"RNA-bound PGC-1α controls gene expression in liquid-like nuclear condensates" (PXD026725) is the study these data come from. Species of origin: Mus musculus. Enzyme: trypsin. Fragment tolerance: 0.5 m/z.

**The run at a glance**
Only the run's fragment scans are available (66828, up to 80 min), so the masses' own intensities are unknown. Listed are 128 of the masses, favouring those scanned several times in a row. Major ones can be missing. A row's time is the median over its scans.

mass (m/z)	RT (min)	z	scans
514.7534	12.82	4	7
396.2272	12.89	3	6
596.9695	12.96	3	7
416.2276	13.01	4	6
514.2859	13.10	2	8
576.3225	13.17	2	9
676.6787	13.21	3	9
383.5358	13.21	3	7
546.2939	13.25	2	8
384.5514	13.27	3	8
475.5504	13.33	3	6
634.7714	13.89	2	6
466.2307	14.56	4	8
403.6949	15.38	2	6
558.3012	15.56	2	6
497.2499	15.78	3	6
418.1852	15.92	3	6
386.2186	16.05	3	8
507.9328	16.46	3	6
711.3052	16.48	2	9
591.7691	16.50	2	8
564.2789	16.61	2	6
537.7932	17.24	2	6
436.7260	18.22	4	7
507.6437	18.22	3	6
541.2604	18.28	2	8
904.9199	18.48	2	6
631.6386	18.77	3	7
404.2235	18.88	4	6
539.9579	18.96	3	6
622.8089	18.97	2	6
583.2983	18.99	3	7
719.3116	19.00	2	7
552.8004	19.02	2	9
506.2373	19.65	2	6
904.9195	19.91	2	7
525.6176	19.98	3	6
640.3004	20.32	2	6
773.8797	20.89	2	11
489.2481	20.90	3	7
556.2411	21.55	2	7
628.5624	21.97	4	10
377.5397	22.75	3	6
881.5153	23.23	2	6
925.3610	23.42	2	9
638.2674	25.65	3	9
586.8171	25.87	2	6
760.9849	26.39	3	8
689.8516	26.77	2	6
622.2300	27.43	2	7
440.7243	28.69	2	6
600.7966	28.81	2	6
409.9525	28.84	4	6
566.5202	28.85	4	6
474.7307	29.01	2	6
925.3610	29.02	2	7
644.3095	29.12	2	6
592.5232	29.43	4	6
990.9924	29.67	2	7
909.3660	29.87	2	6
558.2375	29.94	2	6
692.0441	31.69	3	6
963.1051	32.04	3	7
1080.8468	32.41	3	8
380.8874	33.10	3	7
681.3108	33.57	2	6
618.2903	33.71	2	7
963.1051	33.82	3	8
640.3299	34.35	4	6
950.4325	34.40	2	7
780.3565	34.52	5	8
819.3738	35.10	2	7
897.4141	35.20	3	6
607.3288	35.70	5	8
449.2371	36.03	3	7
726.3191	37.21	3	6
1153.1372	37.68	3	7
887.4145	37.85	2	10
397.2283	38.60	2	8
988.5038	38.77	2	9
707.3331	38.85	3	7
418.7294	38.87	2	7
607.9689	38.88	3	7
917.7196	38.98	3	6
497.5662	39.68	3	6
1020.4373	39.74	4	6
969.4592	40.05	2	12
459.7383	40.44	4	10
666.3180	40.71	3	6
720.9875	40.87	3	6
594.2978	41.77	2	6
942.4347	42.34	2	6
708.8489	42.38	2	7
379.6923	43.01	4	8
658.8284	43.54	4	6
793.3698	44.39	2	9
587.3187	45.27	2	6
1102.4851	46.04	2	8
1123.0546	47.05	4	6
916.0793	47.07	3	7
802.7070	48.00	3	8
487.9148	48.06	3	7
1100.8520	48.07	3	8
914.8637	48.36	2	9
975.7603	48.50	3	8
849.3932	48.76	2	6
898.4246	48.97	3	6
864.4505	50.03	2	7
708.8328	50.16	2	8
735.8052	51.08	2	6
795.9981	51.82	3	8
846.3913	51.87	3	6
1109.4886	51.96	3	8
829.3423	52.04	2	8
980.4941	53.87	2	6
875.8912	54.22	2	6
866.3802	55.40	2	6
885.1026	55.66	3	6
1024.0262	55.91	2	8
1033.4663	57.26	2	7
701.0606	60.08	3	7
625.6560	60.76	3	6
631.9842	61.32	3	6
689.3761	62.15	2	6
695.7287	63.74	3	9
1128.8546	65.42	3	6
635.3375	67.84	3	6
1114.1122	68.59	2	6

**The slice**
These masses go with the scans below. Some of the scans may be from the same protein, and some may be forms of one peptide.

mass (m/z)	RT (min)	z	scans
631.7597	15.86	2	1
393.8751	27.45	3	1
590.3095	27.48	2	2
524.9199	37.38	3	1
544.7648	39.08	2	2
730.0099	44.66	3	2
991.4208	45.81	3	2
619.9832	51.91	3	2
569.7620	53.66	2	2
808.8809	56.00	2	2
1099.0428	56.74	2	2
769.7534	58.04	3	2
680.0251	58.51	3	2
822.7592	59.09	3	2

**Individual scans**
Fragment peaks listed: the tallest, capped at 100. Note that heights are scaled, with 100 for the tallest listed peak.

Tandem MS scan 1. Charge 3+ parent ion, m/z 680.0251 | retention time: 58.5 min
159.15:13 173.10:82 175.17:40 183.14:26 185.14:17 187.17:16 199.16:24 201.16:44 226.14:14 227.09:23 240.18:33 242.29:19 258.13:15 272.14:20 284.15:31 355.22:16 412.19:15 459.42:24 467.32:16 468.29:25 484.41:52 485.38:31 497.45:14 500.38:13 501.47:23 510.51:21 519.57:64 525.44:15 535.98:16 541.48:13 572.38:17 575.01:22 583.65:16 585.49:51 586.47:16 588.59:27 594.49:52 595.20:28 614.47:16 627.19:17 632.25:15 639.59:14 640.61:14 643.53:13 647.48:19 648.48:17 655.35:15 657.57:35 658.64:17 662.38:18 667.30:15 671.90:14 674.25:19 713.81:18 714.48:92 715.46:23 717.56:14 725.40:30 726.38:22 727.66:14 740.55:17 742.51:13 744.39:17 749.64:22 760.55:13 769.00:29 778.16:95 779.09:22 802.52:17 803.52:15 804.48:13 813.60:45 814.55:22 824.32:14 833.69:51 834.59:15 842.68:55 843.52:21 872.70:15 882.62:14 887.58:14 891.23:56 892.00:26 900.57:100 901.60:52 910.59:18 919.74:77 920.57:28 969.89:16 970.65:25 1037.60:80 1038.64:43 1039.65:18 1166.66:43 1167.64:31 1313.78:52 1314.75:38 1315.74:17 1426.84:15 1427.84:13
Peaks accounted for: 175.17 [y1 +R], 484.41 [y4 +PLV], 585.49 [y5 +T], 714.48 [y6 +E], 813.60 [y7 +V], 900.57 [y8 +S], 1037.60 [y9 +H], 519.57 [y9 2+], 1166.66 [y10 +E], 1313.78 [y11 +F], 657.57 [y11 2+], 1426.84 [y12 +L], 749.64 [y13 2+ +A], 842.68 [y15 2+ +EG], 891.23 [y16 2+ +P], 594.49 [y16 3+], 919.74 [y17 2+ +G], 201.16 [b2 +VT], 258.13 [b3 +G], 355.22 [b4 +P], 725.40 [b8], 501.47 [b10 2+ +FE], 727.66 [b14 2+], 467.32 [y4-NH3], 183.14 [b2-H2O], 240.18 [b3-H2O], 173.10 [a2], 769.00 [b15-H2O 2+ or y14-H2O 2+], 778.16 [y14 2+ or b15 2+], 674.25 [precursor-H2O 3+], 586.47 [y5 isotope], 715.46 [y6 isotope], 814.55 [y7 isotope], 901.60 [y8 isotope], 1038.64 [y9 isotope], 1167.64 [y10 isotope], 1314.75 [y11 isotope], 1427.84 [y12 isotope]
Call: VTGPEGALFEHSVETPLVR, 0.99

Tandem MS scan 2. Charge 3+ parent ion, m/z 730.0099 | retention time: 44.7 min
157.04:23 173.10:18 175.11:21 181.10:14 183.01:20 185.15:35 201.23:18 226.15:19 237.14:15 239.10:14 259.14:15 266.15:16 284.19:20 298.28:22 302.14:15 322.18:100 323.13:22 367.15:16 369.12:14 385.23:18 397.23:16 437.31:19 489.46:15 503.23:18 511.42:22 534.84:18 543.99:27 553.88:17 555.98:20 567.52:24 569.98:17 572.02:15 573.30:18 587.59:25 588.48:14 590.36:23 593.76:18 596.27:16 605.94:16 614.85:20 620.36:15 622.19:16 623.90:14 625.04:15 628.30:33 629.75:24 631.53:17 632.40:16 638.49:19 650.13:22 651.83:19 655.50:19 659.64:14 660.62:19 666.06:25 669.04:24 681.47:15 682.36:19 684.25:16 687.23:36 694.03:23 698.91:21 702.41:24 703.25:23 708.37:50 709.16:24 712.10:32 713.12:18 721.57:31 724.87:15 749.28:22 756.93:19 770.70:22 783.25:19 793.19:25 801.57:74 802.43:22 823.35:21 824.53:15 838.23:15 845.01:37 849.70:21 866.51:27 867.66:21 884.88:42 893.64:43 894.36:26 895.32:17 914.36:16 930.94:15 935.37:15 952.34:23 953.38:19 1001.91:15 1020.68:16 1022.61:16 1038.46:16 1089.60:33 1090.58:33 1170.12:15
Peaks accounted for: 175.11 [y1 +R], 322.18 [y2 +F], 437.31 [y3 +D], 708.37 [y6 +GVD], 823.35 [y7 +D], 952.34 [y8 +E], 1089.60 [y9 +H], 702.41 [y12 2+ +NSL], 801.57 [y14 2+ +PT], 845.01 [y15 2+ +S], 893.64 [y16 2+ +P], 201.23 [b2 +LS], 302.14 [b3 +T], 284.19 [b3-H2O], 385.23 [b4-H2O]
Call: LSTTPSPTNSLHEDGVDDFR, 0.99

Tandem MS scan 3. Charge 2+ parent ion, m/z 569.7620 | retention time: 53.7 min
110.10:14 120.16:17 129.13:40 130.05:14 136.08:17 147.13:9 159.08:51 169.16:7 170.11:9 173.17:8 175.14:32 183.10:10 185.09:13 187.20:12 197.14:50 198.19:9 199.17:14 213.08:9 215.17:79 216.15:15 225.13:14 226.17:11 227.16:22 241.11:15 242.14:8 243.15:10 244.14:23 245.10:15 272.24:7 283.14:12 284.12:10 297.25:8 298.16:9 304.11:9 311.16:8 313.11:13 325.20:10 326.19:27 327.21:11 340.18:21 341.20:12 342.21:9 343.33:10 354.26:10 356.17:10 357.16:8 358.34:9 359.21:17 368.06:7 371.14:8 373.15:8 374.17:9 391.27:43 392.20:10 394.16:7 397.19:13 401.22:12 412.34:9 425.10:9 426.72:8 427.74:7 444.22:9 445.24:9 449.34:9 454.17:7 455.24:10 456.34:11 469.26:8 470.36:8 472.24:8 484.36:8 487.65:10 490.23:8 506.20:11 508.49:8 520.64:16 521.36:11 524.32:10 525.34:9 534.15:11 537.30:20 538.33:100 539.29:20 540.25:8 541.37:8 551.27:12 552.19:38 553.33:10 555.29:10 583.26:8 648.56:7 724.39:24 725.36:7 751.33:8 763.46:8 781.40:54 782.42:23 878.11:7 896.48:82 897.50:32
Peaks accounted for: 175.14 [y1 +R], 304.11 [y2 +E], 391.27 [y3 +S], 538.33 [y4 +F], 724.39 [y5 +W], 781.40 [y6 +G], 896.48 [y7 +D], 243.15 [b2 +EI], 358.34 [b3 +D], 374.17 [y3-NH3], 763.46 [y6-H2O], 225.13 [b2-H2O], 340.18 [b3-H2O], 397.19 [b4-H2O], 583.26 [b5-H2O], 215.17 [a2], 120.16 [imm F], 159.08 [imm W], 392.20 [y3 isotope], 539.29 [y4 isotope], 725.36 [y5 isotope], 782.42 [y6 isotope], 897.50 [y7 isotope]
Call: EIDGWFSER, 0.99

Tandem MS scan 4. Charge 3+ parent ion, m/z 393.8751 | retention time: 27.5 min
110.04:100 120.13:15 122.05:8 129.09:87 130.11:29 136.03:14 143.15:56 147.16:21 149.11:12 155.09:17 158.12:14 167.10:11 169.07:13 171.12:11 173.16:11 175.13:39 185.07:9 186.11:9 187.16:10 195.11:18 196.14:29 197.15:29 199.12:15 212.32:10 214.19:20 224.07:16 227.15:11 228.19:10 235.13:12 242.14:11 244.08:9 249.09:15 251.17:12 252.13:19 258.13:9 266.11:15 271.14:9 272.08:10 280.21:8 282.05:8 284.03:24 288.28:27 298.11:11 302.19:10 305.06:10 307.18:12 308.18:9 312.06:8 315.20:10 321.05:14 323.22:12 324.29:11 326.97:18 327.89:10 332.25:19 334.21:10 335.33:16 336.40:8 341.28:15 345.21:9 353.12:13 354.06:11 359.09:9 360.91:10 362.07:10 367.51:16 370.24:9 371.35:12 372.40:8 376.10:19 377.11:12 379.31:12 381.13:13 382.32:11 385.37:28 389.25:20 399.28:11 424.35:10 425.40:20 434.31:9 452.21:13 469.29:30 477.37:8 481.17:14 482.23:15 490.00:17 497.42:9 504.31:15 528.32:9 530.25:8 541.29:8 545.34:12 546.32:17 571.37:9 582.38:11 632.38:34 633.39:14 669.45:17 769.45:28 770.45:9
Peaks accounted for: 147.16 [y1 +K], 332.25 [y3 +NA], 469.29 [y4 +H], 582.38 [y5 +L], 669.45 [y6 +S], 335.33 [y6 2+], 341.28 [b3 +NPE], 129.09 [y1-H2O], 110.04 [imm H]
Call: NPEGLSLHNAK, 0.99

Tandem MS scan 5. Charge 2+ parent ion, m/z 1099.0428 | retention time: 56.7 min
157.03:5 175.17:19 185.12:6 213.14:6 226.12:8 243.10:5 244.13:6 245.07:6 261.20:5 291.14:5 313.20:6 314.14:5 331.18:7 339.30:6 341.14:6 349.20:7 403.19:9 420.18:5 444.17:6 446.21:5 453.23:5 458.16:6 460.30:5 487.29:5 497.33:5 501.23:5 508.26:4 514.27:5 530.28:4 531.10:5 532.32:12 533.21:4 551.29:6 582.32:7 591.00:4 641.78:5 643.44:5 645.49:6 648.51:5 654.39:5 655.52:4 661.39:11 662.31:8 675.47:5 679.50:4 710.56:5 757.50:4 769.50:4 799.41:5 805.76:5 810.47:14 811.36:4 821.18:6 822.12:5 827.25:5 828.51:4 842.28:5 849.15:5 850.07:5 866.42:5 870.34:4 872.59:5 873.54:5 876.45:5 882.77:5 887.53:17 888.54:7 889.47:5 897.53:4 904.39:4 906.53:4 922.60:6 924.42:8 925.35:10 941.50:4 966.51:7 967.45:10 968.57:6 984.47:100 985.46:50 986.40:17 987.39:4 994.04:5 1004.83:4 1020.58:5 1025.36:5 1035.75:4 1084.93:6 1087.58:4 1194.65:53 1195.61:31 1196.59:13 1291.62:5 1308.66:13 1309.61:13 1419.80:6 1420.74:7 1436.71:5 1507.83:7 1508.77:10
Peaks accounted for: 175.17 [y1 +R], 403.19 [y3 +LD], 532.32 [y4 +E], 661.39 [y5 +E], 887.53 [y7 +PE], 984.47 [y8 +P], 1194.65 [y10 +PL], 1308.66 [y11 +N], 1436.71 [y12 +Q], 1507.83 [y13 +A], 213.14 [b2 +VL], 514.27 [y4-H2O], 643.44 [y5-H2O], 966.51 [y8-H2O], 967.45 [y8-NH3], 1291.62 [y11-NH3], 1419.80 [y12-NH3], 872.59 [b8-NH3], 185.12 [a2], 1508.77 [a14], 533.21 [y4 isotope], 888.54 [y7 isotope], 968.57 [y8-NH3 isotope], 985.46 [y8 isotope], 1195.61 [y10 isotope], 1309.61 [y11 isotope]
Call: VLENSFAQNPLPPEEELDR, 0.99

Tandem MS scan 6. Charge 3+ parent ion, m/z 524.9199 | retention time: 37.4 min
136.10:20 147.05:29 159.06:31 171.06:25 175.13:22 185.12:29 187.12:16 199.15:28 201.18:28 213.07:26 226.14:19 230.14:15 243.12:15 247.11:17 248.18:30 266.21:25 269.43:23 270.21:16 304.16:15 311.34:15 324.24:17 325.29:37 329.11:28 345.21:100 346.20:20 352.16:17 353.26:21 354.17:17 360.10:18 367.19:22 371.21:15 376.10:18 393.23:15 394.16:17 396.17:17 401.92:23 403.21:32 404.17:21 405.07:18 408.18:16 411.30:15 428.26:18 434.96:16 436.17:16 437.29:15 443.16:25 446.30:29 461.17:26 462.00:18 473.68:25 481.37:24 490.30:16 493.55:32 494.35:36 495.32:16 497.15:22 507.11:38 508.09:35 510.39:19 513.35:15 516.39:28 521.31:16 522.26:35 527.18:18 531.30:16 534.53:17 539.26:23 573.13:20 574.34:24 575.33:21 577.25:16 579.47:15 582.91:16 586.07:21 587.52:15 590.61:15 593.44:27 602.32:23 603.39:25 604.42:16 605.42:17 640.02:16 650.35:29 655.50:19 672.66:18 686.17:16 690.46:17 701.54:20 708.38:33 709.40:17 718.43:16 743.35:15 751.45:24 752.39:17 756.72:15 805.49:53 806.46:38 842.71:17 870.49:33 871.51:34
Peaks accounted for: 147.05 [y1 +K], 248.18 [y2 +T], 345.21 [y3 +P], 446.30 [y4 +T], 593.44 [y5 +F], 708.38 [y6 +D], 805.49 [y7 +P], 403.21 [y7 2+], 539.26 [b4], 230.14 [y2-H2O], 428.26 [y4-H2O], 522.26 [b4-NH3], 159.06 [imm W], 709.40 [y6 isotope]
Call: QSWHQTPDFTPTK, 0.99

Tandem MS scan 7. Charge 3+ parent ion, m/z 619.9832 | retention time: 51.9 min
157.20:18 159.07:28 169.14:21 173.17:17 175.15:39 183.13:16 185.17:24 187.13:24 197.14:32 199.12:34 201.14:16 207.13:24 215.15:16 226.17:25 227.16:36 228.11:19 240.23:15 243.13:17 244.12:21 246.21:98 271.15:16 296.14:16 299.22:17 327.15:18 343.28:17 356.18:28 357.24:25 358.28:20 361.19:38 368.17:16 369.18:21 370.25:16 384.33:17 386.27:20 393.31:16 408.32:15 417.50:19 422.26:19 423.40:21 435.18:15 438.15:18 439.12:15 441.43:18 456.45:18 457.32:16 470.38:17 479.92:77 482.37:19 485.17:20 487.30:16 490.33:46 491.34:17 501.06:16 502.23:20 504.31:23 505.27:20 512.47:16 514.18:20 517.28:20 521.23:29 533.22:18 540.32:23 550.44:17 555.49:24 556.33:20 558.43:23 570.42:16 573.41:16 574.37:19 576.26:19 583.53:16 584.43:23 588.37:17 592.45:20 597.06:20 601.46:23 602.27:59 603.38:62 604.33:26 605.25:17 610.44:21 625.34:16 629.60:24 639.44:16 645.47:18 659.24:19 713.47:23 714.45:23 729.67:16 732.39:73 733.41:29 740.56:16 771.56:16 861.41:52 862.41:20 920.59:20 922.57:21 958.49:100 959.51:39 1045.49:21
Peaks accounted for: 175.15 [y1 +R], 246.21 [y2 +A], 361.19 [y3 +D], 490.33 [y4 +E], 603.38 [y5 +I], 732.39 [y6 +E], 861.41 [y7 +E], 958.49 [y8 +P], 479.92 [y8 2+], 1045.49 [y9 +S], 540.32 [b5], 157.20 [y1-H2O], 610.44 [b6-NH3], 159.07 [imm W], 491.34 [y4 isotope], 604.33 [y5 isotope], 733.41 [y6 isotope], 862.41 [y7 isotope], 959.51 [y8 isotope]
Call: LKQGISWSPEEIEDAR, 0.99

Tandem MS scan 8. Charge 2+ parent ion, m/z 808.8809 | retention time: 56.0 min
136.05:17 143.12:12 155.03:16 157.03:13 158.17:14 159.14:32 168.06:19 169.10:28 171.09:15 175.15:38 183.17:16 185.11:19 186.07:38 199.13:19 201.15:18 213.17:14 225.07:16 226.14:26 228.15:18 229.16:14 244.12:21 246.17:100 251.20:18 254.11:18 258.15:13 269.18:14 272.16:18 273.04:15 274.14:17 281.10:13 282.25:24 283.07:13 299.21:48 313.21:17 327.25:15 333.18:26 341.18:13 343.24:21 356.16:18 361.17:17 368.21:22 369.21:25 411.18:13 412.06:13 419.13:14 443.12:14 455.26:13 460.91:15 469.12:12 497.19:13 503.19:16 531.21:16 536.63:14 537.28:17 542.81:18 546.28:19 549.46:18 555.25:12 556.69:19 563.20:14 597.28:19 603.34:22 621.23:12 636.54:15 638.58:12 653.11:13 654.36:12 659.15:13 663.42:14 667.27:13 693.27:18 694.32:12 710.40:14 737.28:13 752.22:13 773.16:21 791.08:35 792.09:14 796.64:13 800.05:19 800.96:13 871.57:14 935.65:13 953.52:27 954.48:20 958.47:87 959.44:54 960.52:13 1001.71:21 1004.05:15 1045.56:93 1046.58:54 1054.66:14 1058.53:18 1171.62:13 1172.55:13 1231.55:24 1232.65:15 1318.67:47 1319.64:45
Compared with scan 7, this peptide measures about 241.18 Da lighter. Recurring here: that scan's y1, y2, y3, y5, y8 and y9. Shifted by that mass: that scan's b5 to 299.21 (b3 here).
Peaks accounted for: 175.15 [y1 +R], 246.17 [y2 +A], 361.17 [y3 +D], 603.34 [y5 +IE], 958.47 [y8 +PEE], 1045.56 [y9 +S], 1231.55 [y10 +W], 1318.67 [y11 +S], 186.07 [b2 +QG], 299.21 [b3 +I], 228.15 [y2-H2O], 343.24 [y3-H2O], 168.06 [b2-H2O], 169.10 [b2-NH3], 281.10 [b3-H2O], 282.25 [b3-NH3], 368.21 [b4-H2O], 369.21 [b4-NH3], 555.25 [b5-NH3], 158.17 [a2 or y1-NH3], 800.05 [precursor-H2O 2+], 159.14 [imm W], 959.44 [y8 isotope], 1046.58 [y9 isotope], 1232.65 [y10 isotope], 1319.64 [y11 isotope]
Call: QGISWSPEEIEDAR, 0.99

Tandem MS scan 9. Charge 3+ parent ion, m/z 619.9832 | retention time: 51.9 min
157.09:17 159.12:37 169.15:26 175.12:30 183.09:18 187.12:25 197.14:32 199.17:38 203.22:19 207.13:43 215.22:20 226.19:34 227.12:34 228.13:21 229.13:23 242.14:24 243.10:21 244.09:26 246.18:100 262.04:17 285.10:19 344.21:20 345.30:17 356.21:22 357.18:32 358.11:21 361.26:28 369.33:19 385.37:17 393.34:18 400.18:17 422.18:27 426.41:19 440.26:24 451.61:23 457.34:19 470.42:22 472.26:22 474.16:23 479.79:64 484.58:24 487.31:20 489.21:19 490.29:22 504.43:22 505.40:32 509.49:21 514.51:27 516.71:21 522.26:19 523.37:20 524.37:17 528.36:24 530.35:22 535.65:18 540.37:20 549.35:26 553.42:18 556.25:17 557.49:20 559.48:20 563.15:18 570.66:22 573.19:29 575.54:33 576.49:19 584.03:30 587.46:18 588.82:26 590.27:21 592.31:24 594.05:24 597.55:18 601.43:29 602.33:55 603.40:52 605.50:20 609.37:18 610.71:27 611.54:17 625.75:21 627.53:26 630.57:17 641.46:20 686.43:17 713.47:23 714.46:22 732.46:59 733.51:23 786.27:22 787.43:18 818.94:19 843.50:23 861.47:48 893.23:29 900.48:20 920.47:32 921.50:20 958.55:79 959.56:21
Same precursor as scan 7 and at about the same time. Recurring here: that scan's y2, y3, y4, y5, y6, y7, y8 and y8 2+.
Peaks accounted for: 175.12 [y1 +R], 246.18 [y2 +A], 361.26 [y3 +D], 490.29 [y4 +E], 603.40 [y5 +I], 732.46 [y6 +E], 861.47 [y7 +E], 958.55 [y8 +P], 479.79 [y8 2+], 540.37 [b5], 627.53 [b6 +S], 900.48 [b8 +WS], 344.21 [y3-NH3], 472.26 [y4-H2O], 843.50 [y7-H2O], 523.37 [y9 2+ or b5-NH3], 159.12 [imm W], 733.51 [y6 isotope], 959.56 [y8 isotope]
Call: LKQGISWSPEEIEDAR, 0.99

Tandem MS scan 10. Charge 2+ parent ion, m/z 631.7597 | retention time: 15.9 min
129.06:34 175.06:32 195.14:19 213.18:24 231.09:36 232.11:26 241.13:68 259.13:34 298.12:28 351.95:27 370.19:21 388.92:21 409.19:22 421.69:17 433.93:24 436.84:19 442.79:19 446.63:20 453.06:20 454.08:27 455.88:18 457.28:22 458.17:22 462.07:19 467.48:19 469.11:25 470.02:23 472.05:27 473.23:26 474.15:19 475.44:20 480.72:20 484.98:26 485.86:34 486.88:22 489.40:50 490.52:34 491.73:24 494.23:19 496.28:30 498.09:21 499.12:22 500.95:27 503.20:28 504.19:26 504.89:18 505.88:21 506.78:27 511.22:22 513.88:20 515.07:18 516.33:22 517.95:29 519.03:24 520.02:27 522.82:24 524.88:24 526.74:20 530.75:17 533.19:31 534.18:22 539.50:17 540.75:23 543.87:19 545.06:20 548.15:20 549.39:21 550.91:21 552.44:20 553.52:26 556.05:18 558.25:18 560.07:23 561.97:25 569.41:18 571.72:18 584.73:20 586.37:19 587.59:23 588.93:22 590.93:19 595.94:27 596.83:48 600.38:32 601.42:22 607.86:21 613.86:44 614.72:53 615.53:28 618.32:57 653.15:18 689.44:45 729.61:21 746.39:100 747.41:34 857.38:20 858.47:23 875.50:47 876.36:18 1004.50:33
Peaks accounted for: 175.06 [y1 +R], 489.40 [y4 +QEG], 618.32 [y5 +E], 689.44 [y6 +A], 746.39 [y7 +G], 875.50 [y8 +E], 1004.50 [y9 +E], 259.13 [b2 +EE], 241.13 [b2-H2O], 370.19 [b3-H2O], 231.09 [a2], 747.41 [y7 isotope], 876.36 [y8 isotope]
Call: EEEEGAEQEGR, 0.99

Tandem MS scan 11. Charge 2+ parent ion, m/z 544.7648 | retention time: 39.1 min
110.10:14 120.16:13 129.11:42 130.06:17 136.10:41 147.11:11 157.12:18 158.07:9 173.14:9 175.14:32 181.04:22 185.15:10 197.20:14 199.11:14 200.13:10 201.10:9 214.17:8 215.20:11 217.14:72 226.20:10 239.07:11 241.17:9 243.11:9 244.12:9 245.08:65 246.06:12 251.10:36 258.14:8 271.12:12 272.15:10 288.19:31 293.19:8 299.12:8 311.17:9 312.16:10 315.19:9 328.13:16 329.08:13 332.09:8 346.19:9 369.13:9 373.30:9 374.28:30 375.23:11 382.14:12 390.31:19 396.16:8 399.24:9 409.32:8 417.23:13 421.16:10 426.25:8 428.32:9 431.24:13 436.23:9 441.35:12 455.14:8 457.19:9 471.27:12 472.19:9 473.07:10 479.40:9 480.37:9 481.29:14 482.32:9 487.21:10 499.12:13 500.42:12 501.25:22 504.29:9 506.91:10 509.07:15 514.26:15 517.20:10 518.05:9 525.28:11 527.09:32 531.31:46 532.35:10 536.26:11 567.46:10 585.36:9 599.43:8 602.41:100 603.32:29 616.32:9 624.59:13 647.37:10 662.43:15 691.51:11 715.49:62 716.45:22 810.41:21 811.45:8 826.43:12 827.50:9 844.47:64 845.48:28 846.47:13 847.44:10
Peaks accounted for: 175.14 [y1 +R], 288.19 [y2 +L], 417.23 [y3 +E], 531.31 [y4 +N], 602.41 [y5 +A], 715.49 [y6 +L], 844.47 [y7 +E], 245.08 [b2 +DE], 487.21 [b4 +EL], 157.12 [y1-H2O], 399.24 [y3-H2O], 585.36 [y5-NH3], 217.14 [a2], 346.19 [a3], 532.35 [y4 isotope], 603.32 [y5 isotope], 716.45 [y6 isotope], 845.48 [y7 isotope]
Call: DEELANELR, 0.99

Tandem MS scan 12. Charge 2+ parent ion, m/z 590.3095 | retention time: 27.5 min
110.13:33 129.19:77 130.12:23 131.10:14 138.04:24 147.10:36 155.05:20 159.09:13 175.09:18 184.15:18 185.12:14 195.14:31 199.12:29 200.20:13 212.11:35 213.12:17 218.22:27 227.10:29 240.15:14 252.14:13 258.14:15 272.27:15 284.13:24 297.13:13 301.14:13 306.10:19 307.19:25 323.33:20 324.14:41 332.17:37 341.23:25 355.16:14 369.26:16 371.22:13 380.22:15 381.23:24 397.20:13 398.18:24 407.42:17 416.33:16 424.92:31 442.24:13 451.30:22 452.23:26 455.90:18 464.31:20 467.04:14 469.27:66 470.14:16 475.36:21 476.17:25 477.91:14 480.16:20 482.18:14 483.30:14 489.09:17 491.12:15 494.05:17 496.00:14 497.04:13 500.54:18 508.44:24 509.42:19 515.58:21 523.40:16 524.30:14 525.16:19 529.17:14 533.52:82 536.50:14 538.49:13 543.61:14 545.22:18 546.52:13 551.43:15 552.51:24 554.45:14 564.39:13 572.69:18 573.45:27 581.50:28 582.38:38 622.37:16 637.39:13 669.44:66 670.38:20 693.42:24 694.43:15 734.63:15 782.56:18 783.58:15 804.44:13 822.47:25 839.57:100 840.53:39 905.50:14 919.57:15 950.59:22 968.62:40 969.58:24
The same neutral mass as scan 4, in a different charge state and at about the same time. Shared peaks include scan 4's b3, y1, y3, y4, y5 and y6.
Peaks accounted for: 147.10 [y1 +K], 218.22 [y2 +A], 332.17 [y3 +N], 469.27 [y4 +H], 582.38 [y5 +L], 669.44 [y6 +S], 782.56 [y7 +L], 839.57 [y8 +G], 968.62 [y9 +E], 533.52 [y10 2+ +P], 212.11 [b2 +NP], 341.23 [b3 +E], 398.18 [b4 +G], 424.92 [b8 2+], 129.19 [y1-H2O], 451.30 [y4-H2O], 452.23 [y4-NH3], 822.47 [y8-NH3], 950.59 [y9-H2O], 195.14 [b2-NH3], 324.14 [b3-NH3], 380.22 [b4-H2O], 381.23 [b4-NH3], 693.42 [b7-H2O], 184.15 [a2], 581.50 [precursor-H2O 2+], 110.13 [imm H], 470.14 [y4 isotope], 670.38 [y6 isotope], 840.53 [y8 isotope], 969.58 [y9 isotope]
Call: NPEGLSLHNAK, 0.99

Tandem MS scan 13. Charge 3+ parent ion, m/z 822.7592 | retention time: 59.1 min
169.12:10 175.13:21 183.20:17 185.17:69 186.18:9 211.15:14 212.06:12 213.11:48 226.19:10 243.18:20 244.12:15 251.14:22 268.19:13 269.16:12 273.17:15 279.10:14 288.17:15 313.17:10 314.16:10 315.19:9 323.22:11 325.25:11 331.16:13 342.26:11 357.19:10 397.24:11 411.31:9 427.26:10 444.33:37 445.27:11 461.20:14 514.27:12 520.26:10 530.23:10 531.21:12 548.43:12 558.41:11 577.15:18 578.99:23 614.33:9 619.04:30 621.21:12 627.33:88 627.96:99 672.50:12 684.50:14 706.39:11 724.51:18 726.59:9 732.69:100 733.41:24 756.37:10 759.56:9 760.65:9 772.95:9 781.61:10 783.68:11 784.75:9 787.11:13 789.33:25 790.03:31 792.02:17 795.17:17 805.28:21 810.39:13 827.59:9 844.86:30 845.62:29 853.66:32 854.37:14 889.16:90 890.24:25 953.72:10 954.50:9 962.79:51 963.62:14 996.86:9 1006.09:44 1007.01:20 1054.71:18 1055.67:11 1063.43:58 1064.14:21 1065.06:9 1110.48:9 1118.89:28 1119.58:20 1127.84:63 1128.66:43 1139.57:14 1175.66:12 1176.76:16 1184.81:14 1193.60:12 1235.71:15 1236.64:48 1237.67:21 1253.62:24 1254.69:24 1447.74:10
Relative to scan 5, this peptide measures about 269.18 Da heavier. Recurring here: that scan's b2 and y1. Shifted by that mass: that scan's y3 to 672.50 (y5 here), y8 to 1253.62 (y10 here).
Peaks accounted for: 175.13 [y1 +R], 288.17 [y2 +L], 444.33 [y3 +R], 672.50 [y5 +LD], 578.99 [y9 2+], 1253.62 [y10 +P], 627.33 [y10 2+], 732.69 [y12 2+ +PL], 789.33 [y13 2+ +N], 853.66 [y14 2+ +Q], 889.16 [y15 2+ +A], 962.79 [y16 2+ +F], 1006.09 [y17 2+ +S], 1063.43 [y18 2+ +N], 1127.84 [y19 2+ +E], 213.11 [b2 +VL], 342.26 [b3 +E], 427.26 [y3-NH3], 1139.57 [y9-NH3], 185.17 [a2], 314.16 [a3], 445.27 [y3 isotope]
Call: VLENSFAQNPLPPEEELDRLR, 0.99

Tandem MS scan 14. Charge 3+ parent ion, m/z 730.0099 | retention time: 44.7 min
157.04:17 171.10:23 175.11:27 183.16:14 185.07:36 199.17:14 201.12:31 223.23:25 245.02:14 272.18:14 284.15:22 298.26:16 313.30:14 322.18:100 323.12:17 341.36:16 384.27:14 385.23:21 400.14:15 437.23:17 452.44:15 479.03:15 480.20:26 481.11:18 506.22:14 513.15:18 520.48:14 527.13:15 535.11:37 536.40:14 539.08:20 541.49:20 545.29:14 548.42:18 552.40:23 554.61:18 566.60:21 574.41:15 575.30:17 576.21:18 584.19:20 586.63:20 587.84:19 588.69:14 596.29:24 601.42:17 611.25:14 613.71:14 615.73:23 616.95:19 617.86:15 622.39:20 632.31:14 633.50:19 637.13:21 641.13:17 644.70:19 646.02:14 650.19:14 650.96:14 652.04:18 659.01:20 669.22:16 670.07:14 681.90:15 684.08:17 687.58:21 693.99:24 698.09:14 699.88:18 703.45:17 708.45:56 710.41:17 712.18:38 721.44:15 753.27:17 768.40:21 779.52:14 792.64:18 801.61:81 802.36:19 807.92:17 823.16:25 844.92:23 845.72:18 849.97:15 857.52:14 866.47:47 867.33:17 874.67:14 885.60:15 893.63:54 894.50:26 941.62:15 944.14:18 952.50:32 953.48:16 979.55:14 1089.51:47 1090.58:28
The same precursor as scan 2 and at about the same time. Recurring here: scan 2's y2, y3, y6, y8, y9, y14 2+, y15 2+ and y16 2+.
Peaks accounted for: 175.11 [y1 +R], 322.18 [y2 +F], 437.23 [y3 +D], 552.40 [y4 +D], 708.45 [y6 +GV], 952.50 [y8 +ED], 1089.51 [y9 +H], 801.61 [y14 2+], 844.92 [y15 2+ +S], 893.63 [y16 2+ +P], 944.14 [y17 2+ +T], 201.12 [b2 +LS], 183.16 [b2-H2O], 284.15 [b3-H2O], 385.23 [b4-H2O], 953.48 [y8 isotope], 1090.58 [y9 isotope]
Call: LSTTPSPTNSLHEDGVDDFR, 0.99

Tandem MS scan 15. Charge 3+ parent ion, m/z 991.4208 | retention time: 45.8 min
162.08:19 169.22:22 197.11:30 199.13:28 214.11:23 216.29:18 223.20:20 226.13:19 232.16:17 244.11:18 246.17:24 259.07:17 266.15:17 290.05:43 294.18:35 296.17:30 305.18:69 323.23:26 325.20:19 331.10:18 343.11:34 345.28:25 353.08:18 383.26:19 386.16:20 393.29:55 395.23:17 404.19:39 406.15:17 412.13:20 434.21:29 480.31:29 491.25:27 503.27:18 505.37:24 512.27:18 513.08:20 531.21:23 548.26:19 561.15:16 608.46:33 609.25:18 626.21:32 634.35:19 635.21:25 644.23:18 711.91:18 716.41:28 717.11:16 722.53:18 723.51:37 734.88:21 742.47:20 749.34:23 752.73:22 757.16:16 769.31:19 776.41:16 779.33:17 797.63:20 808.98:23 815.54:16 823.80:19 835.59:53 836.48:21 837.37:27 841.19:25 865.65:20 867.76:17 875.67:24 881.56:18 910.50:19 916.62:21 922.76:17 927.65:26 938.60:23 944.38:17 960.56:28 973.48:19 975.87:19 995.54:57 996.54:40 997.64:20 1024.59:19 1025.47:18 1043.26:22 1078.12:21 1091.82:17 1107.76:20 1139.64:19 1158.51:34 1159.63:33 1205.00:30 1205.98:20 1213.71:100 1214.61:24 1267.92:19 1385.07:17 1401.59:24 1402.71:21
Peaks accounted for: 246.17 [y2 +VK], 345.28 [y3 +V], 505.37 [y4 +C(+57.02)], 634.35 [y5 +E], 835.59 [y7 +SN], 995.54 [y8 +C(+57.02)], 1158.51 [y9 +Y], 1401.59 [y11 +NE], 973.48 [y15 2+], 305.18 [b3 +SGC(+57.02)], 434.21 [b4 +E], 548.26 [b5 +N], 531.21 [b5-NH3], 836.48 [y7 isotope], 996.54 [y8 isotope], 1402.71 [y11 isotope]
Call: SGC(+57.02)ENPPVVSKDWDNEYC(+57.02)SNEC(+57.02)VVK, 0.99

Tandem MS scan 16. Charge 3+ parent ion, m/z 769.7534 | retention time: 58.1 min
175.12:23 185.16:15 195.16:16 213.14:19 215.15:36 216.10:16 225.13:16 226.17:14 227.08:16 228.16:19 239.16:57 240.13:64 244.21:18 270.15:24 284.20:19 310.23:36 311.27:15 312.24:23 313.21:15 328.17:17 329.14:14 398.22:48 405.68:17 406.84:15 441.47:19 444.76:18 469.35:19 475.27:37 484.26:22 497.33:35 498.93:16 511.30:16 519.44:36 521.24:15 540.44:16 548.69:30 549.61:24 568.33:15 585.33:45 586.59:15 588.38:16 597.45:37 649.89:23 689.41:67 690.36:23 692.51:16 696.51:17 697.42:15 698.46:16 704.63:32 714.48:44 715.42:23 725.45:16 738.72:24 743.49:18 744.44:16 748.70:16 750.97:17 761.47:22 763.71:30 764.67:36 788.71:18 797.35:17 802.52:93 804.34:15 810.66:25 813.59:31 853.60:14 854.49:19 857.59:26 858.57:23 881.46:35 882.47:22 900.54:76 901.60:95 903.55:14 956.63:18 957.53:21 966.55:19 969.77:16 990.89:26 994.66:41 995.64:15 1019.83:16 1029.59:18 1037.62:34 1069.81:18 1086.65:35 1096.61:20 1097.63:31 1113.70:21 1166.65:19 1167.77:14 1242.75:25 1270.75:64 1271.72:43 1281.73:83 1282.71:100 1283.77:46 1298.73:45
Compared with scan 1, the neutral mass is about 269.18 Da heavier. Shared peaks include scan 1's y1, y4, y5, y6, y7, y8, y9 and y10. Moved by the same mass: scan 1's b8 to 994.66 (b10 here).
Peaks accounted for: 175.12 [y1 +R], 484.26 [y4 +PLV], 585.33 [y5 +T], 714.48 [y6 +E], 813.59 [y7 +V], 900.54 [y8 +S], 1037.62 [y9 +H], 1166.65 [y10 +E], 1019.83 [y19 2+], 1097.63 [y20 2+ +R], 270.15 [b2 +LR], 185.16 [b3 2+ +V], 881.46 [b9], 441.47 [b9 2+], 994.66 [b10 +L], 1270.75 [b12 +FE], 704.63 [b13 2+ +H], 903.55 [b17-H2O 2+], 725.45 [a7], 519.44 [y9 2+ or y14 3+], 763.71 [precursor-H2O 3+], 715.42 [y6 isotope], 882.47 [b9 isotope], 995.64 [b10 isotope], 1167.77 [y10 isotope], 1271.72 [b12 isotope]
Call: LRVTGPEGALFEHSVETPLVR, 0.99

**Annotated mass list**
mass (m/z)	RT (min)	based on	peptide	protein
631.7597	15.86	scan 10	EEEEGAEQEGR	Zhx3
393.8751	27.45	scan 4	NPEGLSLHNAK	Zhx3
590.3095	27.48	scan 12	NPEGLSLHNAK	Zhx3
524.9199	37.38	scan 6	QSWHQTPDFTPTK	Zhx3
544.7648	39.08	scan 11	DEELANELR	Zhx3
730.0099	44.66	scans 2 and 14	LSTTPSPTNSLHEDGVDDFR	Tox4
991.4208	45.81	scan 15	SGC(+57.02)ENPPVVSKDWDNEYC(+57.02)SNEC(+57.02)VVK	Tox4
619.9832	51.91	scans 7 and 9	LKQGISWSPEEIEDAR	Zhx3
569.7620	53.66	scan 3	EIDGWFSER	Zhx3
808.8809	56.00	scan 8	QGISWSPEEIEDAR	Zhx3
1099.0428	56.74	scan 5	VLENSFAQNPLPPEEELDR	Zhx3
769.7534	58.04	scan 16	LRVTGPEGALFEHSVETPLVR	Sgcg
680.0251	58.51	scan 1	VTGPEGALFEHSVETPLVR	Sgcg
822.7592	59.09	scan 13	VLENSFAQNPLPPEEELDRLR	Zhx3

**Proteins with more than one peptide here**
- Scans 1 and 16: 2 peptides of Gamma-sarcoglycan (Sgcg, P82348). These scans cover residues 165-185 of its 291 residues.
- Scans 2, 14 and 15: 2 peptides of TOX high mobility group box family member 4 (Tox4, Q8BU11). These scans cover residues 173-192 and 573-597 of its 619 residues.
- Scans 3, 4, 5, 6, 7, 8, 9, 10, 11, 12 and 13: 9 peptides of Zinc fingers and homeoboxes protein 3 (Zhx3, Q8C0Q2). These scans cover residues 120-130, 353-368, 598-610, 621-641, 650-658 and 677-696 of its 951 residues.